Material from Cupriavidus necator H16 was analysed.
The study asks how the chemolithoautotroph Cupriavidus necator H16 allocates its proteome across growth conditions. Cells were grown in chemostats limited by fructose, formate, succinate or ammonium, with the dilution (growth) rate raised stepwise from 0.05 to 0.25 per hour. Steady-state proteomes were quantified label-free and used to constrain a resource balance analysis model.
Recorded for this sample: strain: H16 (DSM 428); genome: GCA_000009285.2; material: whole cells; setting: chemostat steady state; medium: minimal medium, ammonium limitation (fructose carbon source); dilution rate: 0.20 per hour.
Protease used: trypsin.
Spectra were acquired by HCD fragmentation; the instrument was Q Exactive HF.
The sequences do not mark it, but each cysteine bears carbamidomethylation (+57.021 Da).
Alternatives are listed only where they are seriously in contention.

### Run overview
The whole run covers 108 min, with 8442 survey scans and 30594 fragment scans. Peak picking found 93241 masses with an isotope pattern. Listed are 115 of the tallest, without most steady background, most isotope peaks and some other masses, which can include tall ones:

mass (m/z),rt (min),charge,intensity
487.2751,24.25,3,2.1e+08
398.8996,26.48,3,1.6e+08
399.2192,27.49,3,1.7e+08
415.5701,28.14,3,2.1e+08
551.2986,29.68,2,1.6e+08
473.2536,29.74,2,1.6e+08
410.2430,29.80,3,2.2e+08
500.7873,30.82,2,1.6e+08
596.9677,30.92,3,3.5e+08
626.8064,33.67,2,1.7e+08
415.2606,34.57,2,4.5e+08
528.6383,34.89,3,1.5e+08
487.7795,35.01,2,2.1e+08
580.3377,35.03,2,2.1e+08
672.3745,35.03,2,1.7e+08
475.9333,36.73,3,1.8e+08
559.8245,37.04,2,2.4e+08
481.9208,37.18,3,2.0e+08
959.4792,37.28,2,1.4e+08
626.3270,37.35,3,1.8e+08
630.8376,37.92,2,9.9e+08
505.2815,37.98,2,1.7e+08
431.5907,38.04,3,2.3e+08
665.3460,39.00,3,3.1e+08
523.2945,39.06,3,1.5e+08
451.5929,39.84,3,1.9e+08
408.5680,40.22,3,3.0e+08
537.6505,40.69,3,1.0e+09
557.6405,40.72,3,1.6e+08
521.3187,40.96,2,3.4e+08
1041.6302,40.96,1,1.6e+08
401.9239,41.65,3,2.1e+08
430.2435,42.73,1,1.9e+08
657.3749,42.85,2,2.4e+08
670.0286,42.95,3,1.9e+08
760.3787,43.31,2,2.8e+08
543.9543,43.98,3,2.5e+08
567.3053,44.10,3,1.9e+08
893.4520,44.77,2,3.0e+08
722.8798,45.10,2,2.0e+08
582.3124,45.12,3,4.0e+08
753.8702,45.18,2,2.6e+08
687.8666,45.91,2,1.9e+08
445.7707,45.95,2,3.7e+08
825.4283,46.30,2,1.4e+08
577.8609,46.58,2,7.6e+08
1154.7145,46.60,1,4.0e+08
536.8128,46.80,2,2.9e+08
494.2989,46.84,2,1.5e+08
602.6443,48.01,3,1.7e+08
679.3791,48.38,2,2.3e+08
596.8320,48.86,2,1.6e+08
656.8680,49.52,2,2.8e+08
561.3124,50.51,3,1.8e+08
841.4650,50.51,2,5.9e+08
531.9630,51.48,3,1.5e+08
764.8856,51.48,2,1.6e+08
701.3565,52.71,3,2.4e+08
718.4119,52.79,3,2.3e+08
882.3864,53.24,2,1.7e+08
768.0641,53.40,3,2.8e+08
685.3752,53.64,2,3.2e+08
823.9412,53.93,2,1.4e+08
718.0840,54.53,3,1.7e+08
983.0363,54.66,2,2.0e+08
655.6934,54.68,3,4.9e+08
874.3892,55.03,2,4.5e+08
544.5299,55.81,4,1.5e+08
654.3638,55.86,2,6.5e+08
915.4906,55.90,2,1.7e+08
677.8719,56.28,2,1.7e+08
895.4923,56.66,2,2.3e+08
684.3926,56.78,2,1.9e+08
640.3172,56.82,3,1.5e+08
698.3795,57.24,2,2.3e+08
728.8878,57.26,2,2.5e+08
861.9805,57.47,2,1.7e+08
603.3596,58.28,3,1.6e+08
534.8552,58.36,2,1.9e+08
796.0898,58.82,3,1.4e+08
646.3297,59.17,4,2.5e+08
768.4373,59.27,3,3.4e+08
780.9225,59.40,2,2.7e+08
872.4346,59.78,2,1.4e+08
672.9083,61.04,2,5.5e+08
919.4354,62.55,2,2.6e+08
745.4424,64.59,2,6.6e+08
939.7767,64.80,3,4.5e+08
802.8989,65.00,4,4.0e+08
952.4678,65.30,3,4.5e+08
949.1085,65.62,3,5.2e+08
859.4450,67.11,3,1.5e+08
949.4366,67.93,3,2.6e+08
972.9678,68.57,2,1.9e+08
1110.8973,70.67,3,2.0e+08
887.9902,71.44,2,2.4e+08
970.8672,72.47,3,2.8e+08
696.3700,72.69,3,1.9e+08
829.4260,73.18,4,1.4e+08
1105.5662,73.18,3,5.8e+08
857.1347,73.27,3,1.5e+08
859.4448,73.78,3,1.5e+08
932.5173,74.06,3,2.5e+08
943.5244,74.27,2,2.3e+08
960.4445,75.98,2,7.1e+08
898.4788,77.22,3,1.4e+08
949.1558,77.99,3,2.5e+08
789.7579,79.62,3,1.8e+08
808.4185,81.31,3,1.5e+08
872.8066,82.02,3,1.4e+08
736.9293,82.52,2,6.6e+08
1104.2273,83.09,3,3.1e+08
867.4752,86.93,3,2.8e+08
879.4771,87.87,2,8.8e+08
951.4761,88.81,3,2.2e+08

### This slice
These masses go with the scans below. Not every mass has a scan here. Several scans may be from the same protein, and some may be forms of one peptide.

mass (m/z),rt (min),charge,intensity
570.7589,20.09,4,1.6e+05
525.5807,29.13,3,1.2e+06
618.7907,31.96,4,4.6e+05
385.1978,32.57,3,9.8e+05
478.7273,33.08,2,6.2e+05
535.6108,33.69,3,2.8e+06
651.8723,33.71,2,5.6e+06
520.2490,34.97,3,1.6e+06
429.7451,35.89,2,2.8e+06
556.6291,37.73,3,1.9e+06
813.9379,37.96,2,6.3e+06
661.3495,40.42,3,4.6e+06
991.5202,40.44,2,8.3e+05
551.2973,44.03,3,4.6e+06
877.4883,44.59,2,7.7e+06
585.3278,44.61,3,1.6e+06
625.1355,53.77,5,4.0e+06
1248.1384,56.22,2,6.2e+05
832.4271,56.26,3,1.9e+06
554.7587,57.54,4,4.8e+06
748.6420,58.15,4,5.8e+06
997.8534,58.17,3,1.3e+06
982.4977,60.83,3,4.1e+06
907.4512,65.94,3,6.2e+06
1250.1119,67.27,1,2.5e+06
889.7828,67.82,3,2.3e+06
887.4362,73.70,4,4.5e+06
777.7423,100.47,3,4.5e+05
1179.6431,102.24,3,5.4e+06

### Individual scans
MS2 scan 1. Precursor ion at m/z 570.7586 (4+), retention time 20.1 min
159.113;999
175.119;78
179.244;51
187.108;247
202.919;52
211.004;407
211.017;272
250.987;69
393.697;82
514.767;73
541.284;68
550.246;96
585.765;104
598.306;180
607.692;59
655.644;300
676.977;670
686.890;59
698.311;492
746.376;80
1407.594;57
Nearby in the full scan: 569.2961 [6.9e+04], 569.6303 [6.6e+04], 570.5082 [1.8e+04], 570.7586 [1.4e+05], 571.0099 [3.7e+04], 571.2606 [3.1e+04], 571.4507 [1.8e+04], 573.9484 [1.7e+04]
Marked peaks: none
Call: unassigned

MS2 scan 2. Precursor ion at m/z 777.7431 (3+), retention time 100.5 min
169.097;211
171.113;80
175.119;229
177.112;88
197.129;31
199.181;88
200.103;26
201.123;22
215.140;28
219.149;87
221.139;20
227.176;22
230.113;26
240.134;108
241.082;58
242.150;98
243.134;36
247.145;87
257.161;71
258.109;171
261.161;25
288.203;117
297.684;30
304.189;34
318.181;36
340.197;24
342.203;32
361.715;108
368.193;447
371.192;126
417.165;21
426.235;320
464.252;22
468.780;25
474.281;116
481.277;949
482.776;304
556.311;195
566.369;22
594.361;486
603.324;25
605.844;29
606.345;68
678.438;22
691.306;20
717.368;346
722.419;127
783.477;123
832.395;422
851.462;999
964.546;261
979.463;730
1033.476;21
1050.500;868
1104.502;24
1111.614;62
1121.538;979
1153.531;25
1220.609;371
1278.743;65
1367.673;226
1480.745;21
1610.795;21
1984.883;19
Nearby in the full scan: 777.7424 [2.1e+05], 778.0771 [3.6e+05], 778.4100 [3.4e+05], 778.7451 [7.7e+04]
Marked peaks: none
Call: unknown

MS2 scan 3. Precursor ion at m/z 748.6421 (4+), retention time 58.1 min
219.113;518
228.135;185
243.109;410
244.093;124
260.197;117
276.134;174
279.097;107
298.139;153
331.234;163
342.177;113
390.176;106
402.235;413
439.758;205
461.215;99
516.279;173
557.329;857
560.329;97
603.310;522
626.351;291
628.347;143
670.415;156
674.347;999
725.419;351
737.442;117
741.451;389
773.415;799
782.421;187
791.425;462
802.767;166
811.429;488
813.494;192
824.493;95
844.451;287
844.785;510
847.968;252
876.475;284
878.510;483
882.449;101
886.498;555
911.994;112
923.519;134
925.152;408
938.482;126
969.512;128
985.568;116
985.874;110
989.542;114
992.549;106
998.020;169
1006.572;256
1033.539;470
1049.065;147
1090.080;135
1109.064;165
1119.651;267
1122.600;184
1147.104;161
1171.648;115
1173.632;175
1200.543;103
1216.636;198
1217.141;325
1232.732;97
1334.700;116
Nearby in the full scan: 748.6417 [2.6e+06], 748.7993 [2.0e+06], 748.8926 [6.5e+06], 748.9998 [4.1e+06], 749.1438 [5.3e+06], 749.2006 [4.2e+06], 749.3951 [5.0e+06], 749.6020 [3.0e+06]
Marked peaks:
219.113  b2+
243.109  int(GGQ)
244.093  int(DAG)
260.197  y2+
276.134  b3+
298.139  int(PEA)
331.234  y3+
342.177  int(GGQV)
390.176  int(FGGQ)
439.758  y8++
461.215  b5+
557.329  y5+
560.329  y10++
670.415  y6+
737.442  y14++
741.451  y7+
782.421  y22+++
811.429  y23+++
844.451  y24+++
844.785  y24+++ 13C
878.510  y8+
923.519  y17++
925.152  y27+++
989.542  y9-NH3+
1006.572  y9+
1049.065  y20++
1119.651  y10+
1122.600  y21++
1200.543  b13-NH3+
1216.636  y23++
1217.141  y23++ 13C
1232.732  y11+
Call: AFGGQVSTFGGHAWDAGLILQHAIPEALK
Estimated confidence: 99%
From: ABC transporter substrate-binding protein (H16_A3655, Q0K5K9)

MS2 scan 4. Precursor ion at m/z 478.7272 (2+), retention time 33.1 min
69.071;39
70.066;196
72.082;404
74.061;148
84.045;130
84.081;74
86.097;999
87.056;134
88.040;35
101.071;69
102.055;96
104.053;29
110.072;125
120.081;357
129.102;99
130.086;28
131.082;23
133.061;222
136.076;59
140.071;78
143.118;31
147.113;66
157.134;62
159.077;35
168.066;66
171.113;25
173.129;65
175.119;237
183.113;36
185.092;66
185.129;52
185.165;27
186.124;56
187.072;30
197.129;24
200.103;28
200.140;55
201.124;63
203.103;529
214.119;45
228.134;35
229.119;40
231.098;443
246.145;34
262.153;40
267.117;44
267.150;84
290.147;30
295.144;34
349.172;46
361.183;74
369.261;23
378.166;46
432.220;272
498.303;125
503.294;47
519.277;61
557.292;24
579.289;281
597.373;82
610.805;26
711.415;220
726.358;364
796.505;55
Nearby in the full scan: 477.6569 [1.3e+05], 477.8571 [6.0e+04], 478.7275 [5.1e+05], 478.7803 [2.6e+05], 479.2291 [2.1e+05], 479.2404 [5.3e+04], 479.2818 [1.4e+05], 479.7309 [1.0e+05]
Marked peaks:
74.061  a1+
84.045  imm. E-H2O
88.040  imm. D
102.055  imm. E
120.081  imm. F
175.119  y1+
203.103  a2+
231.098  b2+
290.147  y2+
361.183  y3+
378.166  b3+
432.220  y4+
579.289  y5+
726.358  y6+
Call: TEFFAADR
Estimated confidence: 99%
From: Response regulator (H16_A3117, Q0K729)

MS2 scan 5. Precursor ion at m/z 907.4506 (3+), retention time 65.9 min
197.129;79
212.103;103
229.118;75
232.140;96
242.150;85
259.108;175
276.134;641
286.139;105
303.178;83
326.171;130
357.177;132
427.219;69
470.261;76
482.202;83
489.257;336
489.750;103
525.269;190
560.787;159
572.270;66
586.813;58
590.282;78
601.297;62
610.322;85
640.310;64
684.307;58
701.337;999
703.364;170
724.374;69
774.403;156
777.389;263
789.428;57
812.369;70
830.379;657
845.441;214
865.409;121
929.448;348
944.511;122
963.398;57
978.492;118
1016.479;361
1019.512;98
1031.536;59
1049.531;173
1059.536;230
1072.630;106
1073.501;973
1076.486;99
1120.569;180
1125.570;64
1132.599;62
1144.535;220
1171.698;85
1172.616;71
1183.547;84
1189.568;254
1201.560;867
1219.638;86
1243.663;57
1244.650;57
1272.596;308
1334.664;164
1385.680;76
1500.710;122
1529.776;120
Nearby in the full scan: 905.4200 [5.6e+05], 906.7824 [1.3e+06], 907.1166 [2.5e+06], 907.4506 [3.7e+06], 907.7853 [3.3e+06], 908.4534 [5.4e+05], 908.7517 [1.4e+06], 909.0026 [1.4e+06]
Marked peaks:
197.129  int(PV)
229.118  int(VE)
242.150  int(AAV)
259.108  b2-NH3+
276.134  b2+
286.139  int(AVD)
303.178  y2+
326.171  int(PVE)
357.177  int(AAVD)
427.219  int(PVET)
489.257  y3+
590.282  int(PVETY)
601.297  b5+
684.307  y5-NH3+
701.337  y5+
703.364  int(PVETYL)
812.369  y6-H2O+
830.379  y6+
865.409  b7+
929.448  y7+
978.492  b8+
1016.479  y8+
1049.531  b9+
1073.501  y9+
1120.569  b10+
1144.535  y10+
1183.547  y11-H2O+
1201.560  y11+
1219.638  b11+
1272.596  y12+
1334.664  b12+
1385.680  y13+
1500.710  y14+
Call: FQPVETYLAAVDLAGAGSVEPDWQR at M+1
Estimated confidence: 99%
From: Response regulator (H16_A3117, Q0K729)

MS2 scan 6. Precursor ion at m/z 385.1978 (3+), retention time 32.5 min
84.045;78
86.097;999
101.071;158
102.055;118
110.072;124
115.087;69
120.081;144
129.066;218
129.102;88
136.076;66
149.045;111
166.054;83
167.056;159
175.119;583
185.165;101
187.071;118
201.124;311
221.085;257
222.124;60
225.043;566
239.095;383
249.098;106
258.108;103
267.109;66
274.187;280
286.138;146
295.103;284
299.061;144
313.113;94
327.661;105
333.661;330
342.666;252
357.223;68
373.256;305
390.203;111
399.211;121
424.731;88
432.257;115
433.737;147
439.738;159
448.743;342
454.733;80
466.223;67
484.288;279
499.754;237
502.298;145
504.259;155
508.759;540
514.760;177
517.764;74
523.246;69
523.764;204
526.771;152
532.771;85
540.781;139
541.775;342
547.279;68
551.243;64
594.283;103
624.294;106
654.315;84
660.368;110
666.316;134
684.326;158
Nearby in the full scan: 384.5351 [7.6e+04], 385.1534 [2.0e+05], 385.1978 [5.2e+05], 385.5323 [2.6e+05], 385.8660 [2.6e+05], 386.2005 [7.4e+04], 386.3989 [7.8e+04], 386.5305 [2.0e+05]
Marked peaks: none
Call: no peptide assigned

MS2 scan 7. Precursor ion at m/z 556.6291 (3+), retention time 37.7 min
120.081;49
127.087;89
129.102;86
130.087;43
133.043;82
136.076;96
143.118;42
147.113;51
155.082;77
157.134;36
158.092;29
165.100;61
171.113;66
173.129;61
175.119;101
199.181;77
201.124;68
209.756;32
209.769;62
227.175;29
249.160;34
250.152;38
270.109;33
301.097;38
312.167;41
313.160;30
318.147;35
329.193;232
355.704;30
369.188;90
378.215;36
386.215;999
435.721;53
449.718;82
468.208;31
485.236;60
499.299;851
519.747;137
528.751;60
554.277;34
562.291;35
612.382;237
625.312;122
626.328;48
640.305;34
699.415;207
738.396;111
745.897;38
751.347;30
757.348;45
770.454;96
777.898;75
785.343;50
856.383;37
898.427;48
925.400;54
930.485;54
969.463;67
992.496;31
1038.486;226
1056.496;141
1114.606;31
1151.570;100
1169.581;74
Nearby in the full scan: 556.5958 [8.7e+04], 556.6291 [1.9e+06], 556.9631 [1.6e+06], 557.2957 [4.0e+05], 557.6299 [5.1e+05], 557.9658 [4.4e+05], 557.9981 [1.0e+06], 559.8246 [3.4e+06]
Marked peaks:
127.087  int(GP-CO)
133.043  imm. C(cam)
143.118  a2+
155.082  int(GP)
158.092  y1-NH3+
165.100  y3++
171.113  b2+
173.129  int(SL-CO)
175.119  y1+
199.181  int(LI-CO)
201.124  int(SL)
227.175  int(LI)
250.152  y5++
312.167  y3-NH3+
313.160  b6++
318.147  b3+
329.193  y3+
369.188  y4-NH3+
386.215  y4+
449.718  b8++
485.236  b9++
499.299  y5+
519.747  b10-H2O++
528.751  b10++
554.277  b5+
612.382  y6+
625.312  b6+
699.415  y7+
738.396  b7+
745.897  y15-CH4SO++
770.454  y8+
777.898  y15++
898.427  b8+
930.485  y9+
969.463  b9+
992.496  b10-CH4SO+
1038.486  b10-H2O+
1056.496  b10+
1114.606  y11+
1151.570  b11-H2O+
1169.581  b11+
Call: IGM(+15.99)VHALCASLIGPGR
Estimated confidence: 99%
From: Response regulator (H16_A3117, Q0K729)

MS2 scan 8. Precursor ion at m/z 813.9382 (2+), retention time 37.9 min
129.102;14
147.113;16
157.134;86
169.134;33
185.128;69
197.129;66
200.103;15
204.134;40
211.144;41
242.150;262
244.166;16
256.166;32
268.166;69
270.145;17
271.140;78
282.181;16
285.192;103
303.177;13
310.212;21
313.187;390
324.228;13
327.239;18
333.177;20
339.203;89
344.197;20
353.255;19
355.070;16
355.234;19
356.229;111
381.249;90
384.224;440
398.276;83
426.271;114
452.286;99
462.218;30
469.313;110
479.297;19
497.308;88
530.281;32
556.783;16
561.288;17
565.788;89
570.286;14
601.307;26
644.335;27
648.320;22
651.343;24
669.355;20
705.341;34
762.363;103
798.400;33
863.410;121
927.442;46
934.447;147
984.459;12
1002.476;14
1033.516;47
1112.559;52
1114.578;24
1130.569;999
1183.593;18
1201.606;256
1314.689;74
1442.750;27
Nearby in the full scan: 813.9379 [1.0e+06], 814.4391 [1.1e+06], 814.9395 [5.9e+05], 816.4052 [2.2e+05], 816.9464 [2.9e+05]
Marked peaks:
129.102  y1-H2O+
147.113  y1+
157.134  a2+
169.134  int(PV-CO)
185.128  b2+
197.129  int(PV)
204.134  y2+
242.150  b3+
256.166  int(ALA)
268.166  int(APV)
282.181  int(LAP)
285.192  a4+
313.187  b4+
333.177  y3+
339.203  int(APVA)
355.234  int(IGAL)
381.249  int(LAPV)
398.276  a5+
426.271  b5+
462.218  y4+
469.313  a6+
479.297  b6-H2O+
497.308  b6+
556.783  y12-H2O++
561.288  y5+
565.788  y12++
601.307  y13++
648.320  y6+
705.341  y7+
762.363  y8+
863.410  y9+
934.447  y10+
1033.516  y11+
1112.559  y12-H2O+
1130.569  y12+
1183.593  y13-H2O+
1201.606  y13+
1314.689  y14+
1442.750  y16+
Call: AIGALAPVATGGSVEEGK
Estimated confidence: 99%
From: Response regulator (H16_A3117, Q0K729)

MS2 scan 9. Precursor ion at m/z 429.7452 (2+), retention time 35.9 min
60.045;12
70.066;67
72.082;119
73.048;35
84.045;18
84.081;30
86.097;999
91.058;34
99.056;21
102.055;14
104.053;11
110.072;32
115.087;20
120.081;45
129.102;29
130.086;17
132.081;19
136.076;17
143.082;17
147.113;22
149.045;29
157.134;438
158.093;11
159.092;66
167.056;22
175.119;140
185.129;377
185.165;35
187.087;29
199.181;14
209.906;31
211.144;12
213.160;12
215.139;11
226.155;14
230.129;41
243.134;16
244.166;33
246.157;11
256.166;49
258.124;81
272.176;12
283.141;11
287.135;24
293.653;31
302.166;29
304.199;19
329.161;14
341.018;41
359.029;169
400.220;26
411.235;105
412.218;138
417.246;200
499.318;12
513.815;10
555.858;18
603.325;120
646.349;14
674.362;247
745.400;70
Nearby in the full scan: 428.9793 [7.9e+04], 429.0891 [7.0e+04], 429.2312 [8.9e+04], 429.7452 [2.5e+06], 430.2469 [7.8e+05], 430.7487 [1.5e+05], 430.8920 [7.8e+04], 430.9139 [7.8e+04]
Marked peaks:
84.045  imm. E-H2O
86.097  imm. L/I
102.055  imm. E
115.087  int(AA-CO)
143.082  int(AA)
157.134  a2+
158.093  y1-NH3+
159.092  imm. W
175.119  y1+
185.129  b2+
215.139  int(IE-CO)
230.129  int(AW-CO)
243.134  int(IE)
256.166  b3+
258.124  int(AW)
287.135  y2-NH3+
293.653  y4-NH3++
302.166  y4++
329.161  int(AAW)
400.220  y3-NH3+
417.246  y3+
603.325  y4+
674.362  y5+
745.400  y6+
Call: LAAWIER
Estimated confidence: 99%
From: Response regulator (H16_A3117, Q0K729)

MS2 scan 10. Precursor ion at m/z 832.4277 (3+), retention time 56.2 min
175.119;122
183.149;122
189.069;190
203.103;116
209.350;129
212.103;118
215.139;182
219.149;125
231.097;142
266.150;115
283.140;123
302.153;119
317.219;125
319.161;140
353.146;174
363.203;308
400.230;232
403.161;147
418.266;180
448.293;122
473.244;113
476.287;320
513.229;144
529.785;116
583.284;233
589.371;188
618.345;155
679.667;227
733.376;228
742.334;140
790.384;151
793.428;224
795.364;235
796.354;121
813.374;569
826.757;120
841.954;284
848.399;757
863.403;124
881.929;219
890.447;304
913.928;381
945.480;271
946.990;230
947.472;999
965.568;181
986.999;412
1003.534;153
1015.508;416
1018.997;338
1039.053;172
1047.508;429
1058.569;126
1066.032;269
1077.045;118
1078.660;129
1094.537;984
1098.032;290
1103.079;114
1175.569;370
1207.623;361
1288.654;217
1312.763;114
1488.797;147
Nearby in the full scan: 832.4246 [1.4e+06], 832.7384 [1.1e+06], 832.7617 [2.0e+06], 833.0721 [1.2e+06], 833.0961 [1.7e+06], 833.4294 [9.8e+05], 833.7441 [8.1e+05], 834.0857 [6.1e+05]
Marked peaks:
203.103  a2+
212.103  int(PN)
231.097  b2+
266.150  int(APP)
283.140  int(PNA)
317.219  y3+
363.203  int(APPP)
418.266  y4+
476.287  int(PPPAI)
513.229  b5+
583.284  int(PNATQA)
589.371  int(PPPAIL)
618.345  y6+
733.376  y7+
742.334  b7+
793.428  y15++
795.364  b8-H2O+
796.354  b8-NH3+
813.374  b8+
826.757  prec-NH3+++
841.954  y16++
848.399  y8+
947.472  y9+
1094.537  y10+
1175.569  b12+
1207.623  y11+
1288.654  b13+
1488.797  y14+
Call: TEPNATQAPPPAILFVDDEATAVK
Estimated confidence: 99%
From: Response regulator (H16_A3117, Q0K729)

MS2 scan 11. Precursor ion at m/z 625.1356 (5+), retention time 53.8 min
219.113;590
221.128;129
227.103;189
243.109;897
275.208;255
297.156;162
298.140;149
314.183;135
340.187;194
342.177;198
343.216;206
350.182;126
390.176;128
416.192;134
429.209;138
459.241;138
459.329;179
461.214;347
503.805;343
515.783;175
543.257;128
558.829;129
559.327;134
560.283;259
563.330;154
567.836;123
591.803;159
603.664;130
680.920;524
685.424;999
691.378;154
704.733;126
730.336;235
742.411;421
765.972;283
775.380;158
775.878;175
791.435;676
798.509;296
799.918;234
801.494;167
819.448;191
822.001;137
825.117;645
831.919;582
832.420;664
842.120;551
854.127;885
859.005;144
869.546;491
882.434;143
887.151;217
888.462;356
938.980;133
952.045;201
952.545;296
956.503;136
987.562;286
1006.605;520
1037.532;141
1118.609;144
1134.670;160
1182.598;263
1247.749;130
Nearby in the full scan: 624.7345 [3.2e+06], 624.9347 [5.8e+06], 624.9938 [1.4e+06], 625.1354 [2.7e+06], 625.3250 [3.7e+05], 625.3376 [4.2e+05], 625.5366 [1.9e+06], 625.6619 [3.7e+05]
Marked peaks:
219.113  b2+
227.103  int(PE)
243.109  int(GGQ)
275.208  y2+
298.140  int(PEA)
340.187  int(IPE)
342.177  int(GGQV)
343.216  y6++
390.176  int(FGGQ)
459.329  y4+
461.214  b5+
503.805  y9++
543.257  b6-NH3+
558.829  y10-H2O++
559.327  y10-NH3++
560.283  b6+
567.836  y10++
680.920  y12++
685.424  y6+
742.411  y21+++
765.972  y14++
791.435  y22+++
798.509  y7+
801.494  y15++
825.117  y23+++
854.127  y24+++
859.005  y16++
869.546  y8+
887.151  y25+++
952.045  y17++
952.545  y17++ 13C
987.562  y18++
1006.605  y9+
1134.670  y10+
1247.749  y11+
Call: AFGGQVSTFGGHAWDAGLILQHAIPEALKK at M+2
Estimated confidence: 99%
From: ABC transporter substrate-binding protein (H16_A3655, Q0K5K9)

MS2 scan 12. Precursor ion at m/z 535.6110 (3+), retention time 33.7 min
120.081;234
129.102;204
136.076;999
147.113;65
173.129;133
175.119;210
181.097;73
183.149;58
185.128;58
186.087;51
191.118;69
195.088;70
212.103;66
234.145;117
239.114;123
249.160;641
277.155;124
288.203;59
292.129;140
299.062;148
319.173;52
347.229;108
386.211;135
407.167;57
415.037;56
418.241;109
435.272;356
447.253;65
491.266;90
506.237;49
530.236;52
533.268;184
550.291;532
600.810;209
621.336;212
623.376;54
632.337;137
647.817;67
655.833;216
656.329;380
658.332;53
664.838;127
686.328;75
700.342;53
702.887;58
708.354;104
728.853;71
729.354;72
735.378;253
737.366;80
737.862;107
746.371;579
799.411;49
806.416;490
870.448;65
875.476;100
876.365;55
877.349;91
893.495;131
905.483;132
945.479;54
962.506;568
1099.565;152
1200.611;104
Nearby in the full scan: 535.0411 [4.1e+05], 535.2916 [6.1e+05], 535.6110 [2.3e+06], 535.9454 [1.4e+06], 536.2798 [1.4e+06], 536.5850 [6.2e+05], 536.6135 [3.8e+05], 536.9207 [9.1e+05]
Marked peaks:
120.081  imm. F
136.076  imm. Y
175.119  y1+
186.087  int(AN)
195.088  int(HG)
239.114  int(TH)
249.160  a2+
277.155  b2+
288.203  y2+
292.129  int(YQ)
418.241  y3-NH3+
435.272  y3+
530.236  int(YQTH)
533.268  y4-NH3+
600.810  y11++
621.336  y5+
655.833  y12-H2O++
656.329  y12-NH3++
664.838  y12++
700.342  b6+
735.378  y6+
737.366  y13-H2O++
737.862  y13-NH3++
746.371  y13++
799.411  b7+
806.416  y7+
870.448  b8+
905.483  y8+
945.479  y9-NH3+
962.506  y9+
1099.565  y10+
1200.611  y11+
Call: IYQTHGVANADFLR
Estimated confidence: 50%
Not ruled out: LYQTHGVANADFLR, 50%
The I/L forms fit the peaks equally well.
From: ABC transporter substrate-binding protein (H16_A3655, Q0K5K9)

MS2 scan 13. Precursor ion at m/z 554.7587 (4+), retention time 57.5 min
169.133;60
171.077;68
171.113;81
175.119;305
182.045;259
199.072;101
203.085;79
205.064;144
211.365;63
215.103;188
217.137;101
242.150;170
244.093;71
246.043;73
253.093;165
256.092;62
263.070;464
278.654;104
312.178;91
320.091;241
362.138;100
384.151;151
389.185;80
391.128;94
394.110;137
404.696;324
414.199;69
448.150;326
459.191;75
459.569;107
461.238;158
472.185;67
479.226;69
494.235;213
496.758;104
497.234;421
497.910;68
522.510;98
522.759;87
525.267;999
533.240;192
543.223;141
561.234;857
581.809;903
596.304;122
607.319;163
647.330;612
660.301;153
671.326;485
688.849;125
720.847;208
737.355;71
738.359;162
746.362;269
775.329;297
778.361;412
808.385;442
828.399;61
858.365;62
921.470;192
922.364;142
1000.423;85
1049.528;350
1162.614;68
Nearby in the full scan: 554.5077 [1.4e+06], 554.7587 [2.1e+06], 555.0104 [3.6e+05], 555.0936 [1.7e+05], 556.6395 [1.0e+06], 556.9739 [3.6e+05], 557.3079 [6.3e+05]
Marked peaks: none
Call: not identified

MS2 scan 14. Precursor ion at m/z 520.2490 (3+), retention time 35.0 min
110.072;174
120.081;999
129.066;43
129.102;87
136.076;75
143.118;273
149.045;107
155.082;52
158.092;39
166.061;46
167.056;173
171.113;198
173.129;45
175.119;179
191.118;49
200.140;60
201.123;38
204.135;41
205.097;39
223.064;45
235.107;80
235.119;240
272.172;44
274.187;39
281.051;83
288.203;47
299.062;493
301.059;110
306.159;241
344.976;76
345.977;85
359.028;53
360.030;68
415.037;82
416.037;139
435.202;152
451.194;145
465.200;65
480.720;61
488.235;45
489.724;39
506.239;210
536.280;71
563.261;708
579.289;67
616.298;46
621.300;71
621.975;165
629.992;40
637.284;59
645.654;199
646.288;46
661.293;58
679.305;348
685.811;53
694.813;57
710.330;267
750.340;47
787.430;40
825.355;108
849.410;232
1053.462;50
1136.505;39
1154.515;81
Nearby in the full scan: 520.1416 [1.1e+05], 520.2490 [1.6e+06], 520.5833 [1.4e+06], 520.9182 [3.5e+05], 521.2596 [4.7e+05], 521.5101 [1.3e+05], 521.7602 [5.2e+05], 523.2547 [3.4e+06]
Marked peaks:
110.072  imm. H
120.081  imm. F
129.066  int(GA)
143.118  a2+
158.092  y1-NH3+
171.113  b2+
175.119  y1+
205.097  int(FG)
235.119  int(PH)
306.159  y2+
435.202  y3+
451.194  int(PHTD)
506.239  y4+
563.261  y5+
621.300  b6+
637.284  y11-H2O++
646.288  y11++
679.305  int(PHTDID)
685.811  y12-H2O++
694.813  y12++
710.330  y6+
825.355  y7+
849.410  b8+
1053.462  y9+
1136.505  y10-H2O+
1154.515  y10+
Call: VAPHTDIDFGAEMR
Estimated confidence: 99%
From: DUF1835 domain-containing protein (E6A55_17980, A0AAE5ZHA7)

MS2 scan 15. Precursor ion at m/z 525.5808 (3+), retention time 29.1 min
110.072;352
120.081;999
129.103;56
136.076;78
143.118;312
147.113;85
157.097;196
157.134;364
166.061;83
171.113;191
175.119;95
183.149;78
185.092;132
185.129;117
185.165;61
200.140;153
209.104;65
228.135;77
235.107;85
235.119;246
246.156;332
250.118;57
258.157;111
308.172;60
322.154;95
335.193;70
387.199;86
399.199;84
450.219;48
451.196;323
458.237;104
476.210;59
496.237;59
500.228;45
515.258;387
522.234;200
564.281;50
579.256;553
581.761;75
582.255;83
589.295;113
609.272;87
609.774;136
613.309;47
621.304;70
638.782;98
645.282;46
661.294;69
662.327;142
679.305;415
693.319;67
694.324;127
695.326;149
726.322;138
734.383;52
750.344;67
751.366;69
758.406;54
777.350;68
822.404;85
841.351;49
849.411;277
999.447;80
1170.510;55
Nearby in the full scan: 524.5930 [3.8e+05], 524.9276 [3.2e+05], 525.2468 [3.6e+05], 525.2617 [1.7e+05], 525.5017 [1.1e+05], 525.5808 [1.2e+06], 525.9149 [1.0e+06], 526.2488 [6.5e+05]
Compared with scan 14, this peptide measures about 16.00 Da heavier. The peaks in common include scan 14's b2+, b6+, b8+ and y1+. Moved by the same mass: scan 14's y2+ to 322.154, y3+ to 451.196, y4+ to 522.234, y5+ to 579.256, y6+ to 726.322.
Marked peaks:
110.072  imm. H
120.081  imm. F
143.118  a2+
171.113  b2+
175.119  y1+
235.119  int(PH)
258.157  y2-CH4SO+
322.154  y2+
387.199  y3-CH4SO+
451.196  y3+
458.237  y4-CH4SO+
515.258  y5-CH4SO+
522.234  y4+
564.281  int(PHTDI)
579.256  y5+
621.304  b6+
645.282  y11-H2O++
662.327  y6-CH4SO+
679.305  int(PHTDID)
726.322  y6+
734.383  b7+
777.350  y7-CH4SO+
841.351  y7+
849.411  b8+
1170.510  y10+
Call: VAPHTDIDFGAEM(+15.99)R
Estimated confidence: 99%
From: DUF1835 domain-containing protein (E6A55_17980, A0AAE5ZHA7)

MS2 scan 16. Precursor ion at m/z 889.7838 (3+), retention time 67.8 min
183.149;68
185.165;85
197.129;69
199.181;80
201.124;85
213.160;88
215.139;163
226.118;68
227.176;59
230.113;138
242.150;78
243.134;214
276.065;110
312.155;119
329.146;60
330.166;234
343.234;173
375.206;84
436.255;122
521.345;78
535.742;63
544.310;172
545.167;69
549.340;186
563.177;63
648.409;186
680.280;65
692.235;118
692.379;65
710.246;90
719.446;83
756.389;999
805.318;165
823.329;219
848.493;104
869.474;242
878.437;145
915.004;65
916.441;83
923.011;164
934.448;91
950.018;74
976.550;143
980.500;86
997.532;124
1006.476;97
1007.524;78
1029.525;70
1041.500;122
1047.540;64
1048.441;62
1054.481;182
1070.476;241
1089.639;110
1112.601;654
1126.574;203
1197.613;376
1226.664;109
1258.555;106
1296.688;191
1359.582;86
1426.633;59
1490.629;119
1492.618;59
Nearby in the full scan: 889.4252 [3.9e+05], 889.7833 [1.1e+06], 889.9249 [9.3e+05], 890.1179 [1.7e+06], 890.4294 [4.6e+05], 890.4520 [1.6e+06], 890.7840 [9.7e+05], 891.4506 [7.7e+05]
Marked peaks:
185.165  int(LV-CO)
197.129  int(PV)
199.181  int(LL-CO)
213.160  int(LV)
226.118  int(PAG)
227.176  int(LL)
242.150  int(QL)
276.065  b2+
329.146  int(AEQ)
343.234  y3+
436.255  int(PAGPL)
544.310  y5+
545.167  b5-H2O+
549.340  int(PAGPLL)
563.177  b5+
692.235  b6-H2O+
710.246  b6+
756.389  y7+
805.318  b7-H2O+
823.329  b7+
869.474  y8+
923.011  y18++
980.500  y9-NH3+
997.532  y9+
1048.441  b10+
1126.574  y10+
1197.613  y11+
1296.688  y12+
Call: DCEGTFLPAGPLLVAEQLPDSNPVK
Estimated confidence: 99%
From: ABC transporter substrate-binding protein (H16_A3655, Q0K5K9)

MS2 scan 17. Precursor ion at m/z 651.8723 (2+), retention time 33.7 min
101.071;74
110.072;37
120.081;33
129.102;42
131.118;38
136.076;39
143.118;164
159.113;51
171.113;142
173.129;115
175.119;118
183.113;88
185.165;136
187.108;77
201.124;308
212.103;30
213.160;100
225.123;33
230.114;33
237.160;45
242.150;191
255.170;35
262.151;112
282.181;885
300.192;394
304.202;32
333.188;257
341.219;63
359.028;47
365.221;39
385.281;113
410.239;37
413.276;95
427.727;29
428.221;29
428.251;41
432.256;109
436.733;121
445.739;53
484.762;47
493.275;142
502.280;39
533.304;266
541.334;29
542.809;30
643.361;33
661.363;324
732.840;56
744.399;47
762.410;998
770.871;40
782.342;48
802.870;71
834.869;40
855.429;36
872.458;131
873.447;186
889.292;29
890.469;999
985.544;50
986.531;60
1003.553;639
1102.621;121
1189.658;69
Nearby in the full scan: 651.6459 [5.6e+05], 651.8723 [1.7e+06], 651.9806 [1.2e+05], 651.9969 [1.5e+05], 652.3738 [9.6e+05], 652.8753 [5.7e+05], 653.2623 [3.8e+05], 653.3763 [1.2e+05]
Marked peaks:
101.071  imm. Q
143.118  int(VA-CO)
159.113  int(SV-CO)
171.113  int(VA)
173.129  a2+
175.119  y1+
183.113  b2-H2O+
185.165  int(VL-CO)
187.108  int(SV)
201.124  b2+
212.103  int(QT-H2O)
213.160  int(VL)
230.114  int(QT)
242.150  int(LQ)
262.151  y2+
282.181  b3-H2O+
300.192  b3+
333.188  y3+
341.219  int(VLQ)
385.281  a4+
413.276  b4+
428.251  int(SVLQ)
432.256  y4+
436.733  y8-H2O++
445.739  y8++
493.275  y9-H2O++
502.280  y9++
533.304  y5+
541.334  b5+
542.809  y10-H2O++
643.361  prec-NH3++
661.363  y6+
744.399  y7-H2O+
762.410  y7+
872.458  y8-H2O+
873.447  y8-NH3+
890.469  y8+
985.544  y9-H2O+
986.531  y9-NH3+
1003.553  y9+
1102.621  y10+
1189.658  y11+
Call: LSVLQTQTVASR
Estimated confidence: 99%
From: Response regulator (H16_A3117, Q0K729)

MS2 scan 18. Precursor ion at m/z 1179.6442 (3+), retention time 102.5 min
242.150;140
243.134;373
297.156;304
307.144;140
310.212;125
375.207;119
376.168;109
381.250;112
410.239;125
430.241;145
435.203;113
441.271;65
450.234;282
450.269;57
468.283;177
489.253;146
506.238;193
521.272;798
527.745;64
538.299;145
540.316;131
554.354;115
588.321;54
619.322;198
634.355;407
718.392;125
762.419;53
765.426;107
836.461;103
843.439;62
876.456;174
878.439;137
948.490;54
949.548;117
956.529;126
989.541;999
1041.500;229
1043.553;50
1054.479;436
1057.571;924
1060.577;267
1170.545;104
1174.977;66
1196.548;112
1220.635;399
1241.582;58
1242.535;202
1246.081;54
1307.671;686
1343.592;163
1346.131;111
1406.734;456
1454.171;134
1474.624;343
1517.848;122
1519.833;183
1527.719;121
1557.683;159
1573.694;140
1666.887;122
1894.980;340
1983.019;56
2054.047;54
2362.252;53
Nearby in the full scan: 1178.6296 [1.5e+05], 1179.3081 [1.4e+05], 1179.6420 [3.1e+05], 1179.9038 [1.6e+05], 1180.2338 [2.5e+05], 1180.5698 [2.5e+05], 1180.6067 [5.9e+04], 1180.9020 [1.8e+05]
Marked peaks: none
Call: no reliable match

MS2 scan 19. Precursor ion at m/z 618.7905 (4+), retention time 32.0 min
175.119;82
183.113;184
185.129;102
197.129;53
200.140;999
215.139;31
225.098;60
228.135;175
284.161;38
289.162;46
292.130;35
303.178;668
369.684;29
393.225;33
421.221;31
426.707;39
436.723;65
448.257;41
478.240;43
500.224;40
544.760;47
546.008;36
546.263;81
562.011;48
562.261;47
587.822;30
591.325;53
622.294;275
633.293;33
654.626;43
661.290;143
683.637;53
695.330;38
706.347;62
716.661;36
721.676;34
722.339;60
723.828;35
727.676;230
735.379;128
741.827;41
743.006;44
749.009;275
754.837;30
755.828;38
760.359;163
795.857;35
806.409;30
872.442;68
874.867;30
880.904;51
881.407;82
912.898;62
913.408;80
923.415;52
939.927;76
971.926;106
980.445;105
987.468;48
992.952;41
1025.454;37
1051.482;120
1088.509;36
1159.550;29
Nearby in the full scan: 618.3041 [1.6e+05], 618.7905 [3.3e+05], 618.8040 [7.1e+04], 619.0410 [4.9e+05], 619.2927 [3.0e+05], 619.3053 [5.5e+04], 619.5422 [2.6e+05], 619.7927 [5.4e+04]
Marked peaks:
175.119  y1+
197.129  int(PV)
200.140  a2+
225.098  int(SH)
228.135  b2+
284.161  int(PVS)
303.178  y2+
421.221  int(PVSH)
436.723  y7++
478.240  int(PVSHG)
544.760  y9++
562.011  y20++++
562.261  y20++++ 13C
591.325  int(PVSHGI)
622.294  y5+
654.626  y17+++
683.637  y18+++
716.661  y19+++
735.379  y6+
749.009  y20+++
872.442  y7+
880.904  y16-CH4SO++
881.407  y16-CH4SO++ 13C
912.898  y16++
913.408  y16++ 13C
987.468  y8+
1088.509  y9+
1159.550  y10+
Call: NLPVSHGIM(+15.99)NM(+15.99)SATDHLGFDQR
Estimated confidence: 99%
From: ABC transporter substrate-binding protein (H16_A3655, Q0K5K9)

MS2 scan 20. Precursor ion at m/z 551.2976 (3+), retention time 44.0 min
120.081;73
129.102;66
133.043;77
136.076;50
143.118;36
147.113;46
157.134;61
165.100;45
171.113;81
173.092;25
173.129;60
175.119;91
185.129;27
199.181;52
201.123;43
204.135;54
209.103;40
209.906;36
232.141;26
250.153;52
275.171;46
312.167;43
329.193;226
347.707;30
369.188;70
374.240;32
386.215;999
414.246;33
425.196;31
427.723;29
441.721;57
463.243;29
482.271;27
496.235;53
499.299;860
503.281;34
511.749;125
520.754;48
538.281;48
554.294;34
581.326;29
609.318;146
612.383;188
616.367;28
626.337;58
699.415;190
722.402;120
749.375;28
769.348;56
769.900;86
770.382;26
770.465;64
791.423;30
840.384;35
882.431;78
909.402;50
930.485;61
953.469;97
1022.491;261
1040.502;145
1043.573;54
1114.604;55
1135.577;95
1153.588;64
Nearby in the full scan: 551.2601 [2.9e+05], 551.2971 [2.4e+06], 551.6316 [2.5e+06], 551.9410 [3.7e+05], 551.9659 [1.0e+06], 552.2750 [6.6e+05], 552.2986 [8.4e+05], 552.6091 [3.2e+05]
Relative to scan 7, the neutral mass is about 15.99 Da lighter. The peaks in common include that scan's y3++, y4+, y5+, y5++, y6+, y7+, y9+ and y11+. Shifted by that mass, divided by the ion's charge: scan 7's b5+ to 538.281, b6+ to 609.318, b7+ to 722.402, b8+ to 882.431, b8++ to 441.721.
Marked peaks:
133.043  imm. C(cam)
143.118  a2+
157.134  int(AL-CO)
165.100  y3++
171.113  b2+
173.129  int(SL-CO)
175.119  y1+
185.129  int(AL)
201.123  int(SL)
209.103  int(HA)
232.141  y2+
250.153  y5++
312.167  y3-NH3+
329.193  y3+
369.188  y4-NH3+
386.215  y4+
425.196  int(GMVH)
441.721  b8++
482.271  y5-NH3+
499.299  y5+
511.749  b10-H2O++
520.754  b10++
538.281  b5+
581.326  a6+
609.318  b6+
612.383  y6+
626.337  y12++
699.415  y7+
722.402  b7+
769.900  y15++
882.431  b8+
930.485  y9+
953.469  b9+
1022.491  b10-H2O+
1040.502  b10+
1043.573  y10+
1114.604  y11+
1135.577  b11-H2O+
1153.588  b11+
Call: IGMVHALCASLIGPGR
Estimated confidence: 99%
From: Response regulator (H16_A3117, Q0K729)

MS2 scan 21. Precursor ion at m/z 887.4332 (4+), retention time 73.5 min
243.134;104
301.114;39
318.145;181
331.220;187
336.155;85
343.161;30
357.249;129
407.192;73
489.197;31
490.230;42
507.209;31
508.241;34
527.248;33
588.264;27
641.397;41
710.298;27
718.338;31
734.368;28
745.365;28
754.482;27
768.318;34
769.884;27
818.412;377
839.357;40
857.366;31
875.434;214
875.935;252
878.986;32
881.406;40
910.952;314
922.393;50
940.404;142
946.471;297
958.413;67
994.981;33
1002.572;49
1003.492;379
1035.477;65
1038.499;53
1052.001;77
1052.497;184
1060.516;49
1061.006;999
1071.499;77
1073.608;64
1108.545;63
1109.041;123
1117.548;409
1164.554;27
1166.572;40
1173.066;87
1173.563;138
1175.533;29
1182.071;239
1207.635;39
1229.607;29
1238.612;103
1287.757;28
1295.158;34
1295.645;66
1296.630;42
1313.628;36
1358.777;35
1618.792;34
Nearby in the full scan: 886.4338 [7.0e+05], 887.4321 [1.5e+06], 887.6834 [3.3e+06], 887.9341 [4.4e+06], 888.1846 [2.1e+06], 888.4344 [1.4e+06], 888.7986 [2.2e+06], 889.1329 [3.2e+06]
Marked peaks: none
Call: unknown

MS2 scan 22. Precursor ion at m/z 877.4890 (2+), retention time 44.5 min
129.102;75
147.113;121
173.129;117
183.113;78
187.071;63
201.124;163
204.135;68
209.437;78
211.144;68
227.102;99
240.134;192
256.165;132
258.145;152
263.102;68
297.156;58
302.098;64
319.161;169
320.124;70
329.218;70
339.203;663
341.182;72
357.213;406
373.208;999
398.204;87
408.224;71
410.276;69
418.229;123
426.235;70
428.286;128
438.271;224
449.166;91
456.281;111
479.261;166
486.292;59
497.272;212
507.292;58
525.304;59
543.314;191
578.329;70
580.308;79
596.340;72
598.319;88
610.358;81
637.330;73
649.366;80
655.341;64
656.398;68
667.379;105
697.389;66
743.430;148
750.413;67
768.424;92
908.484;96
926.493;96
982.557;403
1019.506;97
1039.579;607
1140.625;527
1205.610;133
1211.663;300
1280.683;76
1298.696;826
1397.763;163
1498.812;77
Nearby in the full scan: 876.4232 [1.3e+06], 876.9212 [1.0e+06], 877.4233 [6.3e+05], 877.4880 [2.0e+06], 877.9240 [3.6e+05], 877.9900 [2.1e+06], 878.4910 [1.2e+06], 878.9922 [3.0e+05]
Marked peaks:
129.102  a2+
147.113  y1+
173.129  int(VT-CO)
183.113  int(VT-H2O)
201.124  int(VT)
211.144  int(IP)
227.102  int(PE)
240.134  int(PAA)
256.165  b3+
258.145  y2-H2O+
297.156  int(GPAA)
329.218  a4+
339.203  b4-H2O+
357.213  b4+
373.208  y3+
428.286  a5+
438.271  b5-H2O+
456.281  b5+
486.292  y4+
497.272  int(PAASLG)
525.304  b6-H2O+
543.314  b6+
596.340  b7-H2O+
656.398  y6+
697.389  b8-H2O+
743.430  y7+
982.557  y10+
1039.579  y11+
1140.625  y12+
1211.663  b14+
1280.683  y14-H2O+
1298.696  y14+
1397.763  y15+
1498.812  y16+
Call: VGVTVSATGPAASLGIPEK
Estimated confidence: 99%
From: ABC transporter substrate-binding protein (H16_A3655, Q0K5K9)

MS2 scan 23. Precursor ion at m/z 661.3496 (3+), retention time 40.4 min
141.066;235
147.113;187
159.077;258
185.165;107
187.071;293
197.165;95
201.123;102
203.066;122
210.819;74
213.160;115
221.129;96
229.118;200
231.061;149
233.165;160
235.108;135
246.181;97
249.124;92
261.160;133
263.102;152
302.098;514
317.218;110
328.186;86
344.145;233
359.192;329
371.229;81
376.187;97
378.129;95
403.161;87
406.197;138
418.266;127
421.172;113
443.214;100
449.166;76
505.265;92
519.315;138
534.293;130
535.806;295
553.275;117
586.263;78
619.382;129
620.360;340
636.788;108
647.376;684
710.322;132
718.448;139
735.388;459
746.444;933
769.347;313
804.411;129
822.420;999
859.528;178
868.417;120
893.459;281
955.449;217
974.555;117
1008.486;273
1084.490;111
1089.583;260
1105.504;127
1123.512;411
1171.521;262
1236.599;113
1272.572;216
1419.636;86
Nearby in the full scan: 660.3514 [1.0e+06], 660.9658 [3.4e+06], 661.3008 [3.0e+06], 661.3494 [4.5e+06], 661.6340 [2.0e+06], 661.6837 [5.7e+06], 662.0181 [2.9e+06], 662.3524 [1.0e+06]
Marked peaks:
141.066  int(AS-H2O)
147.113  y1+
159.077  int(AS)
185.165  int(IV-CO)
187.071  int(DA)
201.123  y4-NH3++
203.066  int(SD)
213.160  int(IV)
229.118  int(LD)
231.061  int(DD)
246.181  y2+
302.098  int(DDA)
317.218  y3+
328.186  int(VLD)
344.145  int(LDD)
359.192  y7-H2O++
371.229  b3+
406.197  int(IEY)
418.266  y4+
443.214  int(VLDD)
505.265  int(EYIV)
519.315  y5+
534.293  b4+
619.382  a5+
620.360  y6+
647.376  b5+
718.448  a6+
735.388  y7+
746.444  b6+
804.411  y8-H2O+
822.420  y8+
859.528  b7+
893.459  y9+
974.555  b8+
1008.486  y10+
1089.583  b9+
1105.504  y11-H2O+
1123.512  y11+
1236.599  y12+
Call: KIEYIVLDDASDTTTAVK
Estimated confidence: 99%
From: ABC transporter substrate-binding protein (H16_A3655, Q0K5K9)

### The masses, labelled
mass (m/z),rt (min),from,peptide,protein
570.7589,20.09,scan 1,unlabelled,-
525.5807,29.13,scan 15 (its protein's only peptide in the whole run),VAPHTDIDFGAEM(+15.99)R,DUF1835 domain-containing protein (A0AAE5ZHA7) (rests on one peptide)
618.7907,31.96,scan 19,NLPVSHGIM(+15.99)NM(+15.99)SATDHLGFDQR,ABC transporter substrate-binding protein (Q0K5K9)
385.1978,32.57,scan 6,unlabelled,-
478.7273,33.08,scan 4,TEFFAADR,Response regulator (Q0K729)
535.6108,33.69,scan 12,IYQTHGVANADFLR (I or L uncertain),ABC transporter substrate-binding protein (Q0K5K9)
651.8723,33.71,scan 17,LSVLQTQTVASR,Response regulator (Q0K729)
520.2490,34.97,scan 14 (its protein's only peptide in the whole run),VAPHTDIDFGAEMR,DUF1835 domain-containing protein (A0AAE5ZHA7) (rests on one peptide)
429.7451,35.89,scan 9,LAAWIER,Response regulator (Q0K729)
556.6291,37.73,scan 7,IGM(+15.99)VHALCASLIGPGR,Response regulator (Q0K729)
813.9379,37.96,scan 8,AIGALAPVATGGSVEEGK,Response regulator (Q0K729)
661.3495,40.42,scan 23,KIEYIVLDDASDTTTAVK,ABC transporter substrate-binding protein (Q0K5K9)
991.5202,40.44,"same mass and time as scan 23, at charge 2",KIEYIVLDDASDTTTAVK,ABC transporter substrate-binding protein (Q0K5K9)
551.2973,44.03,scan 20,IGMVHALCASLIGPGR,Response regulator (Q0K729)
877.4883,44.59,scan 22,VGVTVSATGPAASLGIPEK,ABC transporter substrate-binding protein (Q0K5K9)
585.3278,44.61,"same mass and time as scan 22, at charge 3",VGVTVSATGPAASLGIPEK,ABC transporter substrate-binding protein (Q0K5K9)
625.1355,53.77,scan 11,AFGGQVSTFGGHAWDAGLILQHAIPEALKK at M+2,ABC transporter substrate-binding protein (Q0K5K9)
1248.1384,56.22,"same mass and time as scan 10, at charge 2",TEPNATQAPPPAILFVDDEATAVK,Response regulator (Q0K729)
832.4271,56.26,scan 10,TEPNATQAPPPAILFVDDEATAVK,Response regulator (Q0K729)
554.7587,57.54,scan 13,unlabelled,-
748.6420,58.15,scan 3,AFGGQVSTFGGHAWDAGLILQHAIPEALK,ABC transporter substrate-binding protein (Q0K5K9)
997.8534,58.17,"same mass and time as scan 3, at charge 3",AFGGQVSTFGGHAWDAGLILQHAIPEALK,ABC transporter substrate-binding protein (Q0K5K9)
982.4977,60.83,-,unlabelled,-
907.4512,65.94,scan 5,FQPVETYLAAVDLAGAGSVEPDWQR at M+1,Response regulator (Q0K729)
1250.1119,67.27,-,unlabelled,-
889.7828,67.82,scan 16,DCEGTFLPAGPLLVAEQLPDSNPVK,ABC transporter substrate-binding protein (Q0K5K9)
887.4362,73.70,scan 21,unlabelled,-
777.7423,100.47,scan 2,unlabelled,-
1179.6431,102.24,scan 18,unlabelled,-

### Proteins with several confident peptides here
- Scans 3, 11, 12, 16, 19, 22 and 23: 7 peptides of ABC transporter substrate-binding protein (H16_A3655, Q0K5K9). These scans cover residues 27-45, 59-76, 240-253, 258-282, 295-324 and 345-366 of its 383 residues.
- Scans 4, 5, 7, 8, 9, 10, 17 and 20: 7 peptides of Response regulator (H16_A3117, Q0K729). These scans cover residues 2-25, 30-47, 146-198 and 316-330 of its 335 residues.